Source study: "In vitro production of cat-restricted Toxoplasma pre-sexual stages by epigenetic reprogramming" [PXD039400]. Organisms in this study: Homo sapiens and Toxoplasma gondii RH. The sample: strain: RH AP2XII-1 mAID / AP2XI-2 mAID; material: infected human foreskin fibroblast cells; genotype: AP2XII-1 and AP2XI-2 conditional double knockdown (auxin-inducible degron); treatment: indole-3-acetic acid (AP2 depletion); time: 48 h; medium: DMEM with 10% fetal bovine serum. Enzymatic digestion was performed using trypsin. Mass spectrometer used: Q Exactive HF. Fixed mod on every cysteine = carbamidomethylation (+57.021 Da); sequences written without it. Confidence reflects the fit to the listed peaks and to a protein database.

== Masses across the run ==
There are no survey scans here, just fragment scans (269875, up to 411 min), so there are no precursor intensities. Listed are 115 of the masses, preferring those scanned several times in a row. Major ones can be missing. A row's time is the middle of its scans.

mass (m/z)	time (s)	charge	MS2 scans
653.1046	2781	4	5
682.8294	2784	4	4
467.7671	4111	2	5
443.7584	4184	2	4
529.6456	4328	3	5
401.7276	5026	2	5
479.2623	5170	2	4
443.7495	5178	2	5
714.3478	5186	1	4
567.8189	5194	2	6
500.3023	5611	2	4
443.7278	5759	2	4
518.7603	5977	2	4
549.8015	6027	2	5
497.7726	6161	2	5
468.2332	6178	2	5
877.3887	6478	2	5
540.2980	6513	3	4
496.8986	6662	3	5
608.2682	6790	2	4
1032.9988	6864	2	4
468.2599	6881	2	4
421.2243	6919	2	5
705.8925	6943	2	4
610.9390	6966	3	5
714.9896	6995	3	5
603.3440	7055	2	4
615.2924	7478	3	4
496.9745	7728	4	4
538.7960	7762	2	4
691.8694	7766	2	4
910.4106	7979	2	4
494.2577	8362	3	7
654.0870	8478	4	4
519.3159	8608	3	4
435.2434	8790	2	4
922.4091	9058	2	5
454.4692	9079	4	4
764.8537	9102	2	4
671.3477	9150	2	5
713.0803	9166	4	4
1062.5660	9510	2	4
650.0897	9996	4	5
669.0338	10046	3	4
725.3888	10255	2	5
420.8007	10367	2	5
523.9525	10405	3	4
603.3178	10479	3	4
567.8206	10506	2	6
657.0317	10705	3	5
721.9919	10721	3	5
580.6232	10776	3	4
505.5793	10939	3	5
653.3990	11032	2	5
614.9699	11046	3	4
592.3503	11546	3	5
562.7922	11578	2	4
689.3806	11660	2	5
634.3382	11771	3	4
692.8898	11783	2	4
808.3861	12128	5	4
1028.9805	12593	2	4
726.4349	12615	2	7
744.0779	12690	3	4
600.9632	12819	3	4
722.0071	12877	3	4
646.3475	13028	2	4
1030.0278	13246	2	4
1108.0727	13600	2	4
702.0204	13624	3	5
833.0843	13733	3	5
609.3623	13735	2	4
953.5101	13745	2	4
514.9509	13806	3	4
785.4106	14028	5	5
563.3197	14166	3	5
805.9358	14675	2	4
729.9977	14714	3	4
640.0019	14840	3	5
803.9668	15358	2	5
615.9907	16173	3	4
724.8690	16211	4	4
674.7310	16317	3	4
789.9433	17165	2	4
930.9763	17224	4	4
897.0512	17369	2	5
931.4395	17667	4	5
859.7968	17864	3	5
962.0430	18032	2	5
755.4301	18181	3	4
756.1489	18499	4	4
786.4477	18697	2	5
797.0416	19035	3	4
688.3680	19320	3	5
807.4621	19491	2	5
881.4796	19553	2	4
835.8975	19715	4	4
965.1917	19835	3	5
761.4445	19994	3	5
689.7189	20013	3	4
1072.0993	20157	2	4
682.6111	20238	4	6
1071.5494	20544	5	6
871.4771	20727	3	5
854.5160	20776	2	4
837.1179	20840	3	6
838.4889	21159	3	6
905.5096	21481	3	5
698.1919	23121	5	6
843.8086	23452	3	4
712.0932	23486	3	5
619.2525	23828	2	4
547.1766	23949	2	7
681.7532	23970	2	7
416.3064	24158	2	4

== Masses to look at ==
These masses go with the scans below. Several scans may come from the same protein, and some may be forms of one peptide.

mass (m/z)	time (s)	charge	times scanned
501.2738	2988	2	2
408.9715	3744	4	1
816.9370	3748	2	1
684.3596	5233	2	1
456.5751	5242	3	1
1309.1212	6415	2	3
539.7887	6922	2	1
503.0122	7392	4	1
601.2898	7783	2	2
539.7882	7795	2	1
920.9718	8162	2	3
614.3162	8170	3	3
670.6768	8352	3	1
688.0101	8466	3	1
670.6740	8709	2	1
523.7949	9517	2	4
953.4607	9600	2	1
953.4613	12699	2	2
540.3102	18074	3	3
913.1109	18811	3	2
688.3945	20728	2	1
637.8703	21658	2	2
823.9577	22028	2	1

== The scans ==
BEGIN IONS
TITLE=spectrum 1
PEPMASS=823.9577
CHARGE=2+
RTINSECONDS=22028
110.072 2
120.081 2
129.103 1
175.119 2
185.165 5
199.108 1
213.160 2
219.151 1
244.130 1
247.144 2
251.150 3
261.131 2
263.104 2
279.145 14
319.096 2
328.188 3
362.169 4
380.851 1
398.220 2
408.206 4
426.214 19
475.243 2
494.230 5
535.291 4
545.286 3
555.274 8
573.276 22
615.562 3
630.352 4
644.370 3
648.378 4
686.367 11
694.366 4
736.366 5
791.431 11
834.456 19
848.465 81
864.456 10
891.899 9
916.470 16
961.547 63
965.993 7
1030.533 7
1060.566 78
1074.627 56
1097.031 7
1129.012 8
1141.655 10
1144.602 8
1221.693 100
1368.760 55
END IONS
Ion assignments:
110.072,H immonium
120.081,F immonium
175.119,y1+
251.150,a2+
261.131,b2-H2O+
279.145,b2+
398.220,a3+
408.206,b3-H2O+
426.214,b3+
545.286,a4+
555.274,b4-H2O+
573.276,b4+
644.370,y6+
686.367,b5+
791.431,y7+
848.465,y8+
961.547,y9+
1074.627,y10+
1221.693,y11+
1368.760,y12+
Peptide call: [Formyl]-LHFFLIGFAPLTSR
Confidence: 85%
Next best: none
Source protein: Tubulin beta chain (P10878, Toxoplasma gondii)

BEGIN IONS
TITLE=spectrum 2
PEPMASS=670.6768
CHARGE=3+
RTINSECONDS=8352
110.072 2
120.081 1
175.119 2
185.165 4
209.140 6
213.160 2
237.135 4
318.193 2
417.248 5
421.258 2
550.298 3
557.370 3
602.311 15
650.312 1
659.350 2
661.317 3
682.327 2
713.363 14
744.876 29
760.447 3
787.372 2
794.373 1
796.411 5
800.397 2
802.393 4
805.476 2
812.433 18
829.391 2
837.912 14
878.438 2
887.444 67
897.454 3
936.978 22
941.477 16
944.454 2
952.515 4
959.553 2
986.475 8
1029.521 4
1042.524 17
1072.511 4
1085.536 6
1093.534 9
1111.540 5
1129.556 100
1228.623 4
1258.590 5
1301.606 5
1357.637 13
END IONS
Ion assignments:
110.072,H immonium
175.119,y1+
209.140,a2+
237.135,b2+
318.193,b3-H2O+
417.248,y3+
602.311,y9++
661.317,y5+
744.876,y12++
800.397,y6-NH3+
802.393,y13++
829.391,y14-NH3++
837.912,y14++
878.438,y15-H2O++
887.444,y15++
936.978,y16++
986.475,y7-NH3+
1085.536,y8-NH3+
1301.606,y10-NH3+
Peptide call: HVVAN[Deamidated]GLDTVWREDLER
Confidence: 99%
Next best: none
Source protein: 40S ribosomal protein S18, putative (BN1205_065930, B9PMB3, Toxoplasma gondii)

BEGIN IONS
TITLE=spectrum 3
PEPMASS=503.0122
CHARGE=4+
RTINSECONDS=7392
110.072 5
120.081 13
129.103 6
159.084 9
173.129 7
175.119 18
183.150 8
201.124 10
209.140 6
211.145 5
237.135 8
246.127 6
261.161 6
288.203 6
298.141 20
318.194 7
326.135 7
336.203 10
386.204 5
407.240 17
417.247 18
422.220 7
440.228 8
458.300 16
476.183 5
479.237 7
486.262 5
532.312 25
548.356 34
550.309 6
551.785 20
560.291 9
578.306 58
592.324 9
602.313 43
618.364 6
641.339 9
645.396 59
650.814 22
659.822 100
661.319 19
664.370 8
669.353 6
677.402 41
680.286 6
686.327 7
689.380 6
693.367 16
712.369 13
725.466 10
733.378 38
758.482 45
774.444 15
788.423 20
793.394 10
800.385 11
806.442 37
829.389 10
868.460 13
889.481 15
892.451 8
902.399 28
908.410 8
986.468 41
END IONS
Compared with scan 2, this peptide measures about 0.99 Da lighter. The peaks in common include that scan's b2+, y1+, y3+, y5+ and y9++.
Ion assignments:
110.072,H immonium
175.119,y1+
209.140,a2+
237.135,b2+
318.194,b3-H2O+
336.203,b3+
407.240,b4+
417.247,y3+
550.309,a6+
551.785,y8++
560.291,b6-H2O+
578.306,b6+
602.313,y9++
650.814,y10-H2O++
659.822,y10++
661.319,y5+
793.394,y13-NH3++
800.385,y6-NH3+
986.468,y7-NH3+
Peptide call: HVVANGLDTVWREDLER
Confidence: 99%
Next best: none
Source protein: 40S ribosomal protein S18, putative (BN1205_065930, B9PMB3, Toxoplasma gondii)

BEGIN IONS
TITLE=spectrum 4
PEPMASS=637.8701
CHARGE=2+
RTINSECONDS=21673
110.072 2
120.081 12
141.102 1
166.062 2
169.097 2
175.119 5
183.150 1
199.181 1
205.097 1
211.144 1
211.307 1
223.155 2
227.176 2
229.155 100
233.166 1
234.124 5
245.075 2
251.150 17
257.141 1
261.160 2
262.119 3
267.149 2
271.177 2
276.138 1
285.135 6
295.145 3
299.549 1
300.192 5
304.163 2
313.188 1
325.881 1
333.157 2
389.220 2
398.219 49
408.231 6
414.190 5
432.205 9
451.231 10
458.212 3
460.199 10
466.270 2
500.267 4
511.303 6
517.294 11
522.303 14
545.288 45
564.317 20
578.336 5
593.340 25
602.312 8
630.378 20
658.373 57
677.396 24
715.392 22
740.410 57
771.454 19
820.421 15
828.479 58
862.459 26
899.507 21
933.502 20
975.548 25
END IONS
Ion assignments:
110.072,H immonium
120.081,F immonium
141.102,AP-CO internal
169.097,AP internal
199.181,LI-CO internal
205.097,GF internal
211.144,y2-H2O+
223.155,a2+
227.176,LI internal
229.155,y2+
233.166,FL-CO internal
251.150,b2+
257.141,HF-CO internal
261.160,FL internal
267.149,FF-CO internal
285.135,HF internal
295.145,FF internal
300.192,y3+
389.220,IGFA internal
398.219,b3+
408.231,FFL internal
432.205,HFF internal
517.294,a4+
545.288,b4+
630.378,a5+
658.373,b5+
771.454,b6+
828.479,b7+
975.548,b8+
Peptide call: LHFFLIGFAPL
Confidence: 99%
Next best: none
Source protein: Tubulin beta chain (P10878, Toxoplasma gondii)

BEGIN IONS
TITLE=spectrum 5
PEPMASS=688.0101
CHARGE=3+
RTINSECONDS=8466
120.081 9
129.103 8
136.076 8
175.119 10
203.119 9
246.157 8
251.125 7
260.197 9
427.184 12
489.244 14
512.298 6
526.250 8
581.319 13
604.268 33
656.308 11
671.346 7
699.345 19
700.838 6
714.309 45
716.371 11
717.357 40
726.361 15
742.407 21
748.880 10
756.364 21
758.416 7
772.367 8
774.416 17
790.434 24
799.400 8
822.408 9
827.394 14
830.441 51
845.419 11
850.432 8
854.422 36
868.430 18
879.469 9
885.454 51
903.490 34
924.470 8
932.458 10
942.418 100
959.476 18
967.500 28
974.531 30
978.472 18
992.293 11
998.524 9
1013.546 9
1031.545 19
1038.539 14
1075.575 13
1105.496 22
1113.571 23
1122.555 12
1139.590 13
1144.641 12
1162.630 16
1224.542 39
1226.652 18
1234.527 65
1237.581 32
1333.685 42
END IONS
Ion assignments:
120.081,F immonium
175.119,y1+
699.345,y12++
726.361,y5+
748.880,y13++
822.408,y14++
854.422,y6+
967.500,y7+
1038.539,y8+
1122.555,y9-NH3+
1139.590,y9+
1333.685,y12-CH4SO+
Peptide call: MSVTFVGNSTAIQEM[Oxidation]FKR
Confidence: 90%
Next best: none
Source protein: Tubulin beta chain (P10878, Toxoplasma gondii)

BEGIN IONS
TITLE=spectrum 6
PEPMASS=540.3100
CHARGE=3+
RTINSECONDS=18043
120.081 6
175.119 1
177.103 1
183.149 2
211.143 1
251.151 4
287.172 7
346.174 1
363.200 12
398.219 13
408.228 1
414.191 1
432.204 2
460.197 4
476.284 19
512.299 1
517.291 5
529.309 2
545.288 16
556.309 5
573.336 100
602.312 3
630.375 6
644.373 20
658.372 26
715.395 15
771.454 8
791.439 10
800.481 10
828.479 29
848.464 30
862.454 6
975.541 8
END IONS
Relative to scan 1, this peptide measures about 27.99 Da lighter. Recurring here: scan 1's y1+, y6+, y7+ and y8+. Moved by the same mass: that scan's b2+ to 251.151, b3+ to 398.219, b4+ to 545.288, b5+ to 658.372.
Ion assignments:
120.081,F immonium
175.119,y1+
183.149,PL-CO internal
211.143,PL internal
251.151,b2+
287.172,y5++
346.174,y3-NH3+
363.200,y3+
398.219,b3+
408.228,FFL internal
432.204,HFF internal
476.284,y4+
517.291,a4+
529.309,y10-NH3++
545.288,b4+
556.309,y5-NH3+
573.336,y5+
630.375,a5+
644.373,y6+
658.372,b5+
771.454,b6+
791.439,y7+
800.481,a7+
828.479,b7+
848.464,y8+
975.541,b8+
Peptide call: LHFFLIGFAPLTSR
Confidence: 99%
Next best: none
Source protein: Tubulin beta chain (P10878, Toxoplasma gondii)

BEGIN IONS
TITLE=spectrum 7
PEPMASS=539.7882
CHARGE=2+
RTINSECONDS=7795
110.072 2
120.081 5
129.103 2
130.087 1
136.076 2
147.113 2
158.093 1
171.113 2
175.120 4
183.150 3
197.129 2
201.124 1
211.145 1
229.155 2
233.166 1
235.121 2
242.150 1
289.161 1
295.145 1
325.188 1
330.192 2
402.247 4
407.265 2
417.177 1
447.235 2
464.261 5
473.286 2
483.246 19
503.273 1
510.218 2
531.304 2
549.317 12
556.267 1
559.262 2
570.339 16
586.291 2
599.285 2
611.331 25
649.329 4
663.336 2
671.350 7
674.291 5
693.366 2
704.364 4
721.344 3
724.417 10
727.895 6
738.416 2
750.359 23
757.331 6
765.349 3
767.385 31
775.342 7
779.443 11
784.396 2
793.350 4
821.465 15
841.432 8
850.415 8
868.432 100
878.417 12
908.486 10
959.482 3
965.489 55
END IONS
Ion assignments:
120.081,F immonium
158.093,y1-NH3+
175.120,y1+
183.150,a2+
211.145,b2+
289.161,y2+
402.247,y3+
417.177,PTW[Dioxidation] internal
483.246,y7++
531.304,y4-H2O+
549.317,y4+
750.359,y5-NH3+
767.385,y5+
850.415,y6-H2O+
868.432,y6+
965.489,y7+
Peptide call: IPTW[Dioxidation]FLNR
Confidence: 90%
Next best: none
Source protein: 40S ribosomal protein S18, putative (BN1205_065930, B9PMB3, Toxoplasma gondii)

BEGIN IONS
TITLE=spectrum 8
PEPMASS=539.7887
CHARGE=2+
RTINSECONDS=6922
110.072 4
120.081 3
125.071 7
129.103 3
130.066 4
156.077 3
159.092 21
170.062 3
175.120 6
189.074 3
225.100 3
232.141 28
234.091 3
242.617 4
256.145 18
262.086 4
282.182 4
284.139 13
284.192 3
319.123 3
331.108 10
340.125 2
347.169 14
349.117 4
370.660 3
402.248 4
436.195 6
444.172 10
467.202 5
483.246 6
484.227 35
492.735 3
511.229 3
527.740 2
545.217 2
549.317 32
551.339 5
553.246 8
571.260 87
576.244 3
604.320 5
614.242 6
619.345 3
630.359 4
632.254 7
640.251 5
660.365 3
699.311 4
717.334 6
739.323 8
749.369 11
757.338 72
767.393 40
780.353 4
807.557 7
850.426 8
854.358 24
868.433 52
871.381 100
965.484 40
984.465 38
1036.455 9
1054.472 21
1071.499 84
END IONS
The same precursor as scan 7, but 15 min earlier. The peaks in common include scan 7's y1+, y3+, y4+, y5+, y6+, y7+ and y7++.
Ion assignments:
120.081,F immonium
159.092,W immonium
175.120,y1+
402.248,y3+
483.246,y7++
549.317,y4+
767.393,y5+
850.426,y6-H2O+
868.433,y6+
965.484,y7+
Peptide call: IPTW[Dioxidation]FLNR
Confidence: 90%
Next best: none
Source protein: 40S ribosomal protein S18, putative (BN1205_065930, B9PMB3, Toxoplasma gondii)

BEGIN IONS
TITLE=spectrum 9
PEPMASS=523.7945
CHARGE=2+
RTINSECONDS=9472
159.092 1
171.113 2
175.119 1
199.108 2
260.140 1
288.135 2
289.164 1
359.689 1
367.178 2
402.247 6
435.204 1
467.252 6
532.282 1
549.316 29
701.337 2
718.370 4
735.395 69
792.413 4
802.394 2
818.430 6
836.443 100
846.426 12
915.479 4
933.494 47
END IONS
Compared with scan 7, the neutral mass is about 31.99 Da lighter. The peaks in common include scan 7's y1+, y2+, y3+ and y4+. Shifted by that mass, divided by the ion's charge: scan 7's y5+ to 735.395, y6+ to 836.443, y7+ to 933.494, y7++ to 467.252.
Ion assignments:
159.092,W immonium
171.113,PT-CO internal
175.119,y1+
199.108,PT internal
260.140,TW-CO internal
288.135,TW internal
289.164,y2+
359.689,y5-NH3++
402.247,y3+
435.204,TWF internal
467.252,y7++
549.316,y4+
718.370,y5-NH3+
735.395,y5+
818.430,y6-H2O+
836.443,y6+
915.479,y7-H2O+
933.494,y7+
Peptide call: IPTWFLNR
Confidence: 99%
Next best: none
Source protein: 40S ribosomal protein S18, putative (BN1205_065930, B9PMB3, Toxoplasma gondii)

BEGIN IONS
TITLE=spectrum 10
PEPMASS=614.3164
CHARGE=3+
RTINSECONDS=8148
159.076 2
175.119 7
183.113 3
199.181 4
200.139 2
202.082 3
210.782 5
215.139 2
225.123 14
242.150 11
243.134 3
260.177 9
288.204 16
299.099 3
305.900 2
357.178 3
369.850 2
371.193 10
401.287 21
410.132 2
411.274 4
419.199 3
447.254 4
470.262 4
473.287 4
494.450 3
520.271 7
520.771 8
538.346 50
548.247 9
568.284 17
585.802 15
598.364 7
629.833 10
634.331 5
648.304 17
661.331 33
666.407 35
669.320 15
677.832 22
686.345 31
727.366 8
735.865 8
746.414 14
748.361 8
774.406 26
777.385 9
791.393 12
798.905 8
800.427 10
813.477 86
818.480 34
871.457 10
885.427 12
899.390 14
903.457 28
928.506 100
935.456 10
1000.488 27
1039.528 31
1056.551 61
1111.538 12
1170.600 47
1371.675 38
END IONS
Ion assignments:
175.119,y1+
202.082,SN internal
215.139,a2+
225.123,b2-H2O+
242.150,IQ internal
243.134,b2+
288.204,y2+
371.193,b3+
401.287,y3+
470.262,b4+
520.271,y8-NH3++
520.771,y8-NH3++ isotope
538.346,y4+
585.802,y9++
666.407,y5+
677.832,y11-NH3++
686.345,y11++
727.366,y12-NH3++
735.865,y12++
791.393,y13-NH3++
813.477,y6+
928.506,y7+
1039.528,y8-NH3+
1056.551,y8+
1170.600,y9+
1371.675,y11+
Peptide call: [Acetyl]-SIQVSNNQDFQHILR
Confidence: 99%
Next best: none
Source protein: 40S ribosomal protein S18, putative (BN1205_065930, B9PMB3, Toxoplasma gondii)
Likely also present: RFDEILEASDGIM[Oxidation]VAR [z=3] - b4+ 548.247, b5+ 661.331, b7+ 903.457, y9+ 935.456

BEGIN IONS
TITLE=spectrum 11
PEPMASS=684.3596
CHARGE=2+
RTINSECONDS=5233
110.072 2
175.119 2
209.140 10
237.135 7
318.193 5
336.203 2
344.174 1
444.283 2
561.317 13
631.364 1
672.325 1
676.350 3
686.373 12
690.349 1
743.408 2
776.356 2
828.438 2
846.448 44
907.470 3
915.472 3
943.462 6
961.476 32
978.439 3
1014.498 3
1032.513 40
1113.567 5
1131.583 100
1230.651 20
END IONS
Against scan 3, this peptide measures about 641.32 Da lighter. Recurring here: that scan's b2+, b3+ and y1+.
Ion assignments:
110.072,H immonium
175.119,y1+
209.140,a2+
237.135,b2+
318.193,b3-H2O+
336.203,b3+
344.174,y2-NH3+
561.317,y4+
676.350,y5+
828.438,y7-H2O+
846.448,y7+
943.462,y8-H2O+
961.476,y8+
1014.498,y9-H2O+
1032.513,y9+
1113.567,y10-H2O+
1131.583,y10+
1230.651,y11+
Peptide call: HVVAN[Deamidated]GLDTVWR
Confidence: 99%
Next best: none
Source protein: 40S ribosomal protein S18, putative (BN1205_065930, B9PMB3, Toxoplasma gondii)

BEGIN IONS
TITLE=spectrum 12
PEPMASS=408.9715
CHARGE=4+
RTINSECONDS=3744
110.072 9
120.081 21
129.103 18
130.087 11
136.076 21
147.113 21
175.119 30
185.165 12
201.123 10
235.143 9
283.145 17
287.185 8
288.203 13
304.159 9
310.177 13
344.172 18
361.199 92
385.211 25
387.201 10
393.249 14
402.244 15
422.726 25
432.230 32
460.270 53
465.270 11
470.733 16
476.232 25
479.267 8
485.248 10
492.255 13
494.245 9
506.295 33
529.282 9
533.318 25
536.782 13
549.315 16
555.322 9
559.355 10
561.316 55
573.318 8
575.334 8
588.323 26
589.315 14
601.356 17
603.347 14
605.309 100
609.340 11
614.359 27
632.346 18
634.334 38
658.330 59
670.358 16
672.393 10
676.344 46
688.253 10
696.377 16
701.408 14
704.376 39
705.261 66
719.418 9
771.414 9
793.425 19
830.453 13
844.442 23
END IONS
Relative to scan 11, the neutral mass is about 265.15 Da heavier. Recurring here: scan 11's y1+, y4+ and y5+. Shifted by that mass: scan 11's b3+ to 601.356 (b5+ here).
Ion assignments:
110.072,H immonium
175.119,y1+
201.123,b5+++
344.172,y2-NH3+
361.199,y2+
385.211,b3-H2O+
387.201,TVW internal
422.726,b8++
460.270,y3+
479.267,b9++
536.782,b10++
561.316,y4+
601.356,b5+
658.330,y5-H2O+
672.393,b6+
676.344,y5+
771.414,y6-H2O+
844.442,b8+
Peptide call: HKHVVAN[Deamidated]GLDTVWR
Confidence: 95%
Next best: none
Source protein: 40S ribosomal protein S18, putative (BN1205_065930, B9PMB3, Toxoplasma gondii)

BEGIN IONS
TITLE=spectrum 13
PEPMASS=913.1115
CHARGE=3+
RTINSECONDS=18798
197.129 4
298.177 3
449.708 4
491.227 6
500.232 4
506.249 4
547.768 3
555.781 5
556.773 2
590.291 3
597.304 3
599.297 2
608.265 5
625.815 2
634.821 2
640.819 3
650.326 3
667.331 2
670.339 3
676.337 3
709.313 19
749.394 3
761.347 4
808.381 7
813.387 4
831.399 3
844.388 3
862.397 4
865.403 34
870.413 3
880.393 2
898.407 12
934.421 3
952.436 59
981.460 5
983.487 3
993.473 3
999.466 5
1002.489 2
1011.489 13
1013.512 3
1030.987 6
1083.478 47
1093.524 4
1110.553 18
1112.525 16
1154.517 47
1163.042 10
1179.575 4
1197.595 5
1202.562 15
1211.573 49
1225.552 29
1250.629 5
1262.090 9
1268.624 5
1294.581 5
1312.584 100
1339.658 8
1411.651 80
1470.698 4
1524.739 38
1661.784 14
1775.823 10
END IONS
Ion assignments:
197.129,b2-H2O+
298.177,b3-H2O+
608.265,y4+
709.313,y5+
808.381,y6+
831.399,y15++
865.403,y7+
934.421,y8-H2O+
952.436,y8+
993.473,y18-H2O++
1002.489,y18++
1030.987,y19++
1083.478,y9+
1112.525,y20++
1154.517,y10+
1163.042,y21++
1202.562,y22-H2O++
1211.573,y22++
1225.552,y11+
1262.090,y23++
1294.581,y12-H2O+
1312.584,y12+
1411.651,y13+
1524.739,y14+
1661.784,y15+
1775.823,y16+
Peptide call: LTTPTYGDLNHLVSAAMSGVTCCLR
Confidence: 99%
Next best: none
Source protein: Tubulin beta chain (P10878, Toxoplasma gondii)

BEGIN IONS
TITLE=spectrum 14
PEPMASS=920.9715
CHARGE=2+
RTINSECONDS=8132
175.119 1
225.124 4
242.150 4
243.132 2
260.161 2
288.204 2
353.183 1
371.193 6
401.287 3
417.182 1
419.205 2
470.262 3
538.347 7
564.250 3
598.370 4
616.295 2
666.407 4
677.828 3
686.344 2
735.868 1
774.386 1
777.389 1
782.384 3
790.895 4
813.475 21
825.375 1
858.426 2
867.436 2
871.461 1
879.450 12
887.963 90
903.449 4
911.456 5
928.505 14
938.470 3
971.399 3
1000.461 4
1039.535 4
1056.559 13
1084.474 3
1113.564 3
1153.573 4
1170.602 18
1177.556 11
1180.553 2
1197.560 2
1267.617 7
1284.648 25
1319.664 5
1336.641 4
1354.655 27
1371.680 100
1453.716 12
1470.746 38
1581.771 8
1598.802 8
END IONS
Same neutral mass as scan 10, at another charge and at about the same time. The peaks in common include scan 10's y4+, y5+, y6+, y7+, y8+, y9+, y11+ and y11++.
Ion assignments:
175.119,y1+
225.124,b2-H2O+
242.150,IQ internal
243.132,b2+
288.204,y2+
353.183,b3-H2O+
371.193,b3+
401.287,y3+
470.262,b4+
538.347,y4+
666.407,y5+
677.828,y11-NH3++
686.344,y11++
790.895,y13-H2O++
813.475,y6+
928.505,y7+
1039.535,y8-NH3+
1056.559,y8+
1153.573,y9-NH3+
1170.602,y9+
1267.617,y10-NH3+
1284.648,y10+
1354.655,y11-NH3+
1371.680,y11+
1453.716,y12-NH3+
1470.746,y12+
1581.771,y13-NH3+
1598.802,y13+
Peptide call: [Acetyl]-SIQVSNNQDFQHILR
Confidence: 99%
Next best: none
Source protein: 40S ribosomal protein S18, putative (BN1205_065930, B9PMB3, Toxoplasma gondii)

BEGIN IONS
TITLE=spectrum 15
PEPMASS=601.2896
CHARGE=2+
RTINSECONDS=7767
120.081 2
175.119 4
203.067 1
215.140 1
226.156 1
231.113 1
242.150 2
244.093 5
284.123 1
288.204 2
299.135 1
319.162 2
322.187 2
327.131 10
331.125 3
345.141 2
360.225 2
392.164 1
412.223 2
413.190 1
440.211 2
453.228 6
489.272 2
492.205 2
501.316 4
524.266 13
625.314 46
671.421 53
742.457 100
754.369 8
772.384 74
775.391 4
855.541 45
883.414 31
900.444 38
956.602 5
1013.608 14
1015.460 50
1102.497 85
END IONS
Ion assignments:
120.081,F immonium
175.119,y1+
203.067,SD internal
244.093,DQ internal
284.123,b3-H2O+
322.187,y2+
331.125,SDQ internal
453.228,y3+
524.266,y4+
625.314,y5+
754.369,y6-H2O+
772.384,y6+
883.414,y7-NH3+
900.444,y7+
1015.460,y8+
1102.497,y9+
Peptide call: VSDQFTAMFR
Confidence: 99%
Next best: none
Source protein: Tubulin beta chain (P10878, Toxoplasma gondii)

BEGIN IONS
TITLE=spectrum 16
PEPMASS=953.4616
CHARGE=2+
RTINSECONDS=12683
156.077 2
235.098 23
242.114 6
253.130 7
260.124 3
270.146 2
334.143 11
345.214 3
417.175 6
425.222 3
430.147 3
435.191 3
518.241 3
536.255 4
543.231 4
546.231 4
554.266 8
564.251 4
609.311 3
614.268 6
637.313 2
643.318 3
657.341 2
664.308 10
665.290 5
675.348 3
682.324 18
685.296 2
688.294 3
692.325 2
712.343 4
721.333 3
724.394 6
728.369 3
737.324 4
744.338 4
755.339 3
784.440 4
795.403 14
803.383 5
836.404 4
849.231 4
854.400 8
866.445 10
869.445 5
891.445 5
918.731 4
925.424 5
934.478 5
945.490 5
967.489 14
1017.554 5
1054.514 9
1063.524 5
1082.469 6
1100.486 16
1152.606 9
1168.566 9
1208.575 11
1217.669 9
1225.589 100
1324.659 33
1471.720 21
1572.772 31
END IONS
Ion assignments:
242.114,STA-H2O internal
260.124,STA internal
270.146,b3-CH4SO+
334.143,b3+
425.222,y3+
435.191,b4+
536.255,y4-H2O+
554.266,y4+
564.251,b5-H2O+
664.308,y5-H2O+
682.324,y5+
795.403,y6+
866.445,y7+
967.489,y8+
1054.514,y9+
1168.566,y10+
1225.589,y11+
1324.659,y12+
1471.720,y13+
1572.772,y14+
Peptide call: M[Oxidation]SVTFVGNSTAIQEMFK
Confidence: 99%
Next best: none
Source protein: Tubulin beta chain (P10878, Toxoplasma gondii)

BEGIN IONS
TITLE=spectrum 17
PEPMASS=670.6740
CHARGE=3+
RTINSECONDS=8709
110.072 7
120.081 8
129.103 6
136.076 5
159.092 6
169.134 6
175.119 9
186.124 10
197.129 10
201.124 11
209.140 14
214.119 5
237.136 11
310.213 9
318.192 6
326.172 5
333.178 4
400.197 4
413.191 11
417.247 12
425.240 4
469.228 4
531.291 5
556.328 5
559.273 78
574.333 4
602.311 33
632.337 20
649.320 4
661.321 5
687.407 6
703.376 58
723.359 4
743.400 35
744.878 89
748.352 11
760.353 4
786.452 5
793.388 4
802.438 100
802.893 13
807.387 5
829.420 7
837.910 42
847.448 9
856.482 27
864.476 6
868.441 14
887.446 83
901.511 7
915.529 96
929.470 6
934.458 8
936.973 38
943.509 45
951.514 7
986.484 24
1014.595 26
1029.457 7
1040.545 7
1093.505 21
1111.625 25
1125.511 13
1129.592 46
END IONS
The same precursor as scan 2, but 6 min later. Shared peaks include that scan's y1+, y3+, y5+, y9++, y12++, y14++, y15++ and y16++.
Ion assignments:
110.072,H immonium
159.092,W immonium
175.119,y1+
209.140,a2+
237.136,b2+
318.192,b3-H2O+
417.247,y3+
602.311,y9++
661.321,y5+
744.878,y12++
793.388,y13-H2O++
837.910,y14++
887.446,y15++
936.973,y16++
Peptide call: HVVAN[Deamidated]GLDTVWREDLER
Confidence: 98%
Next best: none
Source protein: 40S ribosomal protein S18, putative (BN1205_065930, B9PMB3, Toxoplasma gondii)

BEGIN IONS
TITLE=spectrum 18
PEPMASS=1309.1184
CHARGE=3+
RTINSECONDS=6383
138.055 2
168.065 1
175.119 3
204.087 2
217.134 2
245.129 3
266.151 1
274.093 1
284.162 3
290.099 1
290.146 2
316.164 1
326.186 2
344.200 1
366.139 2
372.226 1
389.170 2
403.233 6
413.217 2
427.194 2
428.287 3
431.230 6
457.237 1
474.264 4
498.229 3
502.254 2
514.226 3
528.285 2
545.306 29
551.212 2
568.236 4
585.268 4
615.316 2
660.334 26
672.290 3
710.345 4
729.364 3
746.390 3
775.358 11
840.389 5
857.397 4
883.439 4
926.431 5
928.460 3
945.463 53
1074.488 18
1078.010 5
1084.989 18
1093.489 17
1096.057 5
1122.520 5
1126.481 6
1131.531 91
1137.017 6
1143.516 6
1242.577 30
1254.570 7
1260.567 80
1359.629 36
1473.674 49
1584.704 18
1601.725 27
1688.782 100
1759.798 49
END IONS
Ion assignments: -
Peptide call: no confident match

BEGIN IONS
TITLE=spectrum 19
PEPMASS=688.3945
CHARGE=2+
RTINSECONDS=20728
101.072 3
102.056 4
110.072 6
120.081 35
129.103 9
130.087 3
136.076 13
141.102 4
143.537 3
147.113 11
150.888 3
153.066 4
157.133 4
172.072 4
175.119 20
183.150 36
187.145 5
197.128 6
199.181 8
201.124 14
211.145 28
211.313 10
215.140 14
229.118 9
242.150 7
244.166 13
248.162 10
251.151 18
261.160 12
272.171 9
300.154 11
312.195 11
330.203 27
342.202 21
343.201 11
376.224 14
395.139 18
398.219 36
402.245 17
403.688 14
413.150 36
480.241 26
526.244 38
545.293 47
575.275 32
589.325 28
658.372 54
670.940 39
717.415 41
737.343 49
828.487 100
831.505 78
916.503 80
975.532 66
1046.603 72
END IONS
Against scan 4, this peptide measures about 101.05 Da heavier. Shared peaks include that scan's b2+, b3+, b4+, b5+, b7+ and b8+. Shifted by that mass: scan 4's y2+ to 330.203 (y3+ here).
Ion assignments:
102.056,y1-H2O+
110.072,H immonium
120.081,F immonium
183.150,PL-CO internal
211.145,PL internal
215.140,y2-H2O+
251.151,b2+
261.160,FL internal
312.195,y3-H2O+
330.203,y3+
398.219,b3+
545.293,b4+
658.372,b5+
828.487,b7+
831.505,y8+
975.532,b8+
1046.603,b9+
Peptide call: LHFFLIGFAPLT
Confidence: 99%
Next best: none
Source protein: Tubulin beta chain (P10878, Toxoplasma gondii)

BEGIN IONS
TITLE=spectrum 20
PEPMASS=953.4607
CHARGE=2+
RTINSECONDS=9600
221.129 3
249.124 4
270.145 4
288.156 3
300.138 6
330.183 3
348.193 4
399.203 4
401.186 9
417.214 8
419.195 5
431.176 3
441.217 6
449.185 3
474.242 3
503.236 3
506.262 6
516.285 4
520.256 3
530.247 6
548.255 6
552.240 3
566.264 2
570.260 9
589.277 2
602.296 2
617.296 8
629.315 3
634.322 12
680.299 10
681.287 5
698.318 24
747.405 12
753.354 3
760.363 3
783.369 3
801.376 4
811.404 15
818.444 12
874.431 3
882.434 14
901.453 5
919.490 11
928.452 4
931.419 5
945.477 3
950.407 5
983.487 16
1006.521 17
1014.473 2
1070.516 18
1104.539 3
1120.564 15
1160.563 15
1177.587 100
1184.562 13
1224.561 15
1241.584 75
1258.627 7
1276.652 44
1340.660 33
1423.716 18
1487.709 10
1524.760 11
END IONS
Relative to scan 5, this peptide measures about 156.10 Da lighter. Shifted by that mass: that scan's y5+ to 570.260 (y4+ here), y6+ to 698.318 (y5+ here), y7+ to 811.404 (y6+ here), y8+ to 882.434 (y7+ here), y9+ to 983.487 (y8+ here).
Ion assignments:
221.129,TF-CO internal
249.124,TF internal
270.145,SVT-H2O internal
288.156,SVT internal
300.138,b3-H2O+
330.183,VTF-H2O internal
348.193,VTF internal
401.186,b4-H2O+
419.195,b4+
441.217,y3+
506.262,y4-CH4SO+
548.255,b5-H2O+
566.264,b5+
570.260,y4+
634.322,y5-CH4SO+
681.287,y5-NH3+
698.318,y5+
747.405,y6-CH4SO+
811.404,y6+
818.444,y7-CH4SO+
882.434,y7+
919.490,y8-CH4SO+
983.487,y8+
1006.521,y9-CH4SO+
1070.516,y9+
1120.564,y10-CH4SO+
1177.587,y11-CH4SO+
1184.562,y10+
1224.561,y11-NH3+
1241.584,y11+
1276.652,y12-CH4SO+
1340.660,y12+
1423.716,y13-CH4SO+
1487.709,y13+
1524.760,y14-CH4SO+
Peptide call: MSVTFVGNSTAIQEM[Oxidation]FK
Confidence: 99%
Next best: none
Source protein: Tubulin beta chain (P10878, Toxoplasma gondii)

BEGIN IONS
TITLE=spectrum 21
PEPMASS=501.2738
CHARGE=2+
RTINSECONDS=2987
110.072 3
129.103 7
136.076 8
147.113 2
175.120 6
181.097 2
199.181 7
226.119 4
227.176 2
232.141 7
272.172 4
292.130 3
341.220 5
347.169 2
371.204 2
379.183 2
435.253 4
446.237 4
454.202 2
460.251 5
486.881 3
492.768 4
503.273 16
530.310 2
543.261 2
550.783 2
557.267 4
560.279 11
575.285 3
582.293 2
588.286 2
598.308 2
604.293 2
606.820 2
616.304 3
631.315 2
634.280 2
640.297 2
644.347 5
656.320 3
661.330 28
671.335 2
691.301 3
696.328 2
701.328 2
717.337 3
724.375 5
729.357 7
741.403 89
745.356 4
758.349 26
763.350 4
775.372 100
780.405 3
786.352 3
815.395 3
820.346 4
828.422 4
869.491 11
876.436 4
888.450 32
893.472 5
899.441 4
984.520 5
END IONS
Ion assignments:
175.120,y1+
199.181,a2+
227.176,b2+
232.141,y2+
341.220,b3+
347.169,y3+
379.183,y7-H2O++
446.237,y4+
560.279,y5+
661.330,y6+
758.349,y7-NH3+
775.372,y7+
888.450,y8+
Peptide call: ILNTNVDGR
Confidence: 99%
Next best: none
Source protein: 40S ribosomal protein S18, putative (BN1205_065930, B9PMB3, Toxoplasma gondii)

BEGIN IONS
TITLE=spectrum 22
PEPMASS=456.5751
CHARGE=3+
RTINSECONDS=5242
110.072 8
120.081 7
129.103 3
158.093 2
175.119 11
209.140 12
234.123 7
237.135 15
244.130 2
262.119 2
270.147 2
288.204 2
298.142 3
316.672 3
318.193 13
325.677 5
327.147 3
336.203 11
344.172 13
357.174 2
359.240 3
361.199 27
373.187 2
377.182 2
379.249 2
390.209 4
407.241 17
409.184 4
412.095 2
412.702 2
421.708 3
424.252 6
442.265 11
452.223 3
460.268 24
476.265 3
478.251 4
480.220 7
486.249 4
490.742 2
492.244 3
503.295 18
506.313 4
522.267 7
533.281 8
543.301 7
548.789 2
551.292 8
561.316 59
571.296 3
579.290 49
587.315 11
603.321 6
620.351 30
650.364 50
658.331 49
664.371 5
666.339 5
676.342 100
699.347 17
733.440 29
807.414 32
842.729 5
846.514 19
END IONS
The same neutral mass as scan 11, at another charge and at about the same time. Recurring here: scan 11's b2+, b3+, y1+, y4+ and y5+.
Ion assignments:
110.072,H immonium
158.093,y1-NH3+
175.119,y1+
209.140,a2+
237.135,b2+
318.193,b3-H2O+
336.203,b3+
344.172,y2-NH3+
361.199,y2+
379.249,a4+
407.241,b4+
460.268,y3+
522.267,b5+
543.301,y4-H2O+
551.292,a6+
561.316,y4+
579.290,b6+
658.331,y5-H2O+
676.342,y5+
Peptide call: HVVAN[Deamidated]GLDTVWR
Confidence: 99%
Next best: none
Source protein: 40S ribosomal protein S18, putative (BN1205_065930, B9PMB3, Toxoplasma gondii)

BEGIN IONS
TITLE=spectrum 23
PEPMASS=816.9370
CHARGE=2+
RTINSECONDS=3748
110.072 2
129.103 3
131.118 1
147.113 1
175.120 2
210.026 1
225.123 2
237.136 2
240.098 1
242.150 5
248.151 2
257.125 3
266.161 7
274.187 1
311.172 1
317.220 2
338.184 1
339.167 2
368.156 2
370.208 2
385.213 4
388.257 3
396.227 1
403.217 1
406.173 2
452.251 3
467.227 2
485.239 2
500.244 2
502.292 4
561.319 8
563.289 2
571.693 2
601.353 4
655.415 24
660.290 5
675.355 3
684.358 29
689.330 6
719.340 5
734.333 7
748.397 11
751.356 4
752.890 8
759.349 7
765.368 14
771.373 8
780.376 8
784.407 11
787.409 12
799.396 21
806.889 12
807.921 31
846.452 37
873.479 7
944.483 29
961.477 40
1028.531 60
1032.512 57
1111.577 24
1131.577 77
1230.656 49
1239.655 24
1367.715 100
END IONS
The same neutral mass as scan 12, at another charge and at about the same time. Recurring here: scan 12's b5+, y1+ and y4+.
Ion assignments:
110.072,H immonium
175.120,y1+
237.136,HV internal
248.151,b2-H2O+
266.161,b2+
385.213,b3-H2O+
403.217,b3+
502.292,b4+
561.319,y4+
601.353,b5+
675.355,y12-H2O++
684.358,y12++
748.397,y13++
787.409,b7+
807.921,p-H2O++
846.452,y7+
961.477,y8+
1032.512,y9+
1131.577,y10+
1230.656,y11+
1367.715,y12+
Peptide call: HKHVVAN[Deamidated]GLDTVWR
Confidence: 99%
Next best: none
Source protein: 40S ribosomal protein S18, putative (BN1205_065930, B9PMB3, Toxoplasma gondii)

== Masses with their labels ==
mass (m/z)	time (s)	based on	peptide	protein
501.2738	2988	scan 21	ILNTNVDGR	40S ribosomal protein S18, putative (B9PMB3)
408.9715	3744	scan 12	HKHVVAN[Deamidated]GLDTVWR	40S ribosomal protein S18, putative (B9PMB3)
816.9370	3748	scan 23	HKHVVAN[Deamidated]GLDTVWR	40S ribosomal protein S18, putative (B9PMB3)
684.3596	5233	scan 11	HVVAN[Deamidated]GLDTVWR	40S ribosomal protein S18, putative (B9PMB3)
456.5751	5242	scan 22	HVVAN[Deamidated]GLDTVWR	40S ribosomal protein S18, putative (B9PMB3)
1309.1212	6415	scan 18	not assigned	-
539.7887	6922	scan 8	IPTW[Dioxidation]FLNR	40S ribosomal protein S18, putative (B9PMB3)
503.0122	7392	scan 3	HVVANGLDTVWREDLER	40S ribosomal protein S18, putative (B9PMB3)
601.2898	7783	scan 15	VSDQFTAMFR	Tubulin beta chain (P10878)
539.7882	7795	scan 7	IPTW[Dioxidation]FLNR	40S ribosomal protein S18, putative (B9PMB3)
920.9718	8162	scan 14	[Acetyl]-SIQVSNNQDFQHILR	40S ribosomal protein S18, putative (B9PMB3)
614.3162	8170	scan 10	[Acetyl]-SIQVSNNQDFQHILR	40S ribosomal protein S18, putative (B9PMB3)
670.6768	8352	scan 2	HVVAN[Deamidated]GLDTVWREDLER	40S ribosomal protein S18, putative (B9PMB3)
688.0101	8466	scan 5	MSVTFVGNSTAIQEM[Oxidation]FKR	Tubulin beta chain (P10878)
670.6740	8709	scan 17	HVVAN[Deamidated]GLDTVWREDLER	40S ribosomal protein S18, putative (B9PMB3)
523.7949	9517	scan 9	IPTWFLNR	40S ribosomal protein S18, putative (B9PMB3)
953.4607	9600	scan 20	MSVTFVGNSTAIQEM[Oxidation]FK	Tubulin beta chain (P10878)
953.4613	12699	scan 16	M[Oxidation]SVTFVGNSTAIQEMFK	Tubulin beta chain (P10878)
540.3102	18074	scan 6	LHFFLIGFAPLTSR	Tubulin beta chain (P10878)
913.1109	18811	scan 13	LTTPTYGDLNHLVSAAMSGVTCCLR	Tubulin beta chain (P10878)
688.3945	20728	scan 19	LHFFLIGFAPLT	Tubulin beta chain (P10878)
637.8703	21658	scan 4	LHFFLIGFAPL	Tubulin beta chain (P10878)
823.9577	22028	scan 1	[Formyl]-LHFFLIGFAPLTSR	Tubulin beta chain (P10878)

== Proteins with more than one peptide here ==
- Scans 1, 4, 5, 6, 13, 15, 16, 19 and 20: 7 peptides of Tubulin beta chain (P10878, Toxoplasma gondii). These scans cover residues 217-241, 263-276 and 363-390 of its 449 residues.
- Scans 2, 3, 7, 8, 9, 10, 11, 12, 14, 17, 21, 22 and 23: 6 peptides of 40S ribosomal protein S18, putative (BN1205_065930, B9PMB3, Toxoplasma gondii). These scans cover residues 2-25, 81-88 and 97-115 of its 156 residues.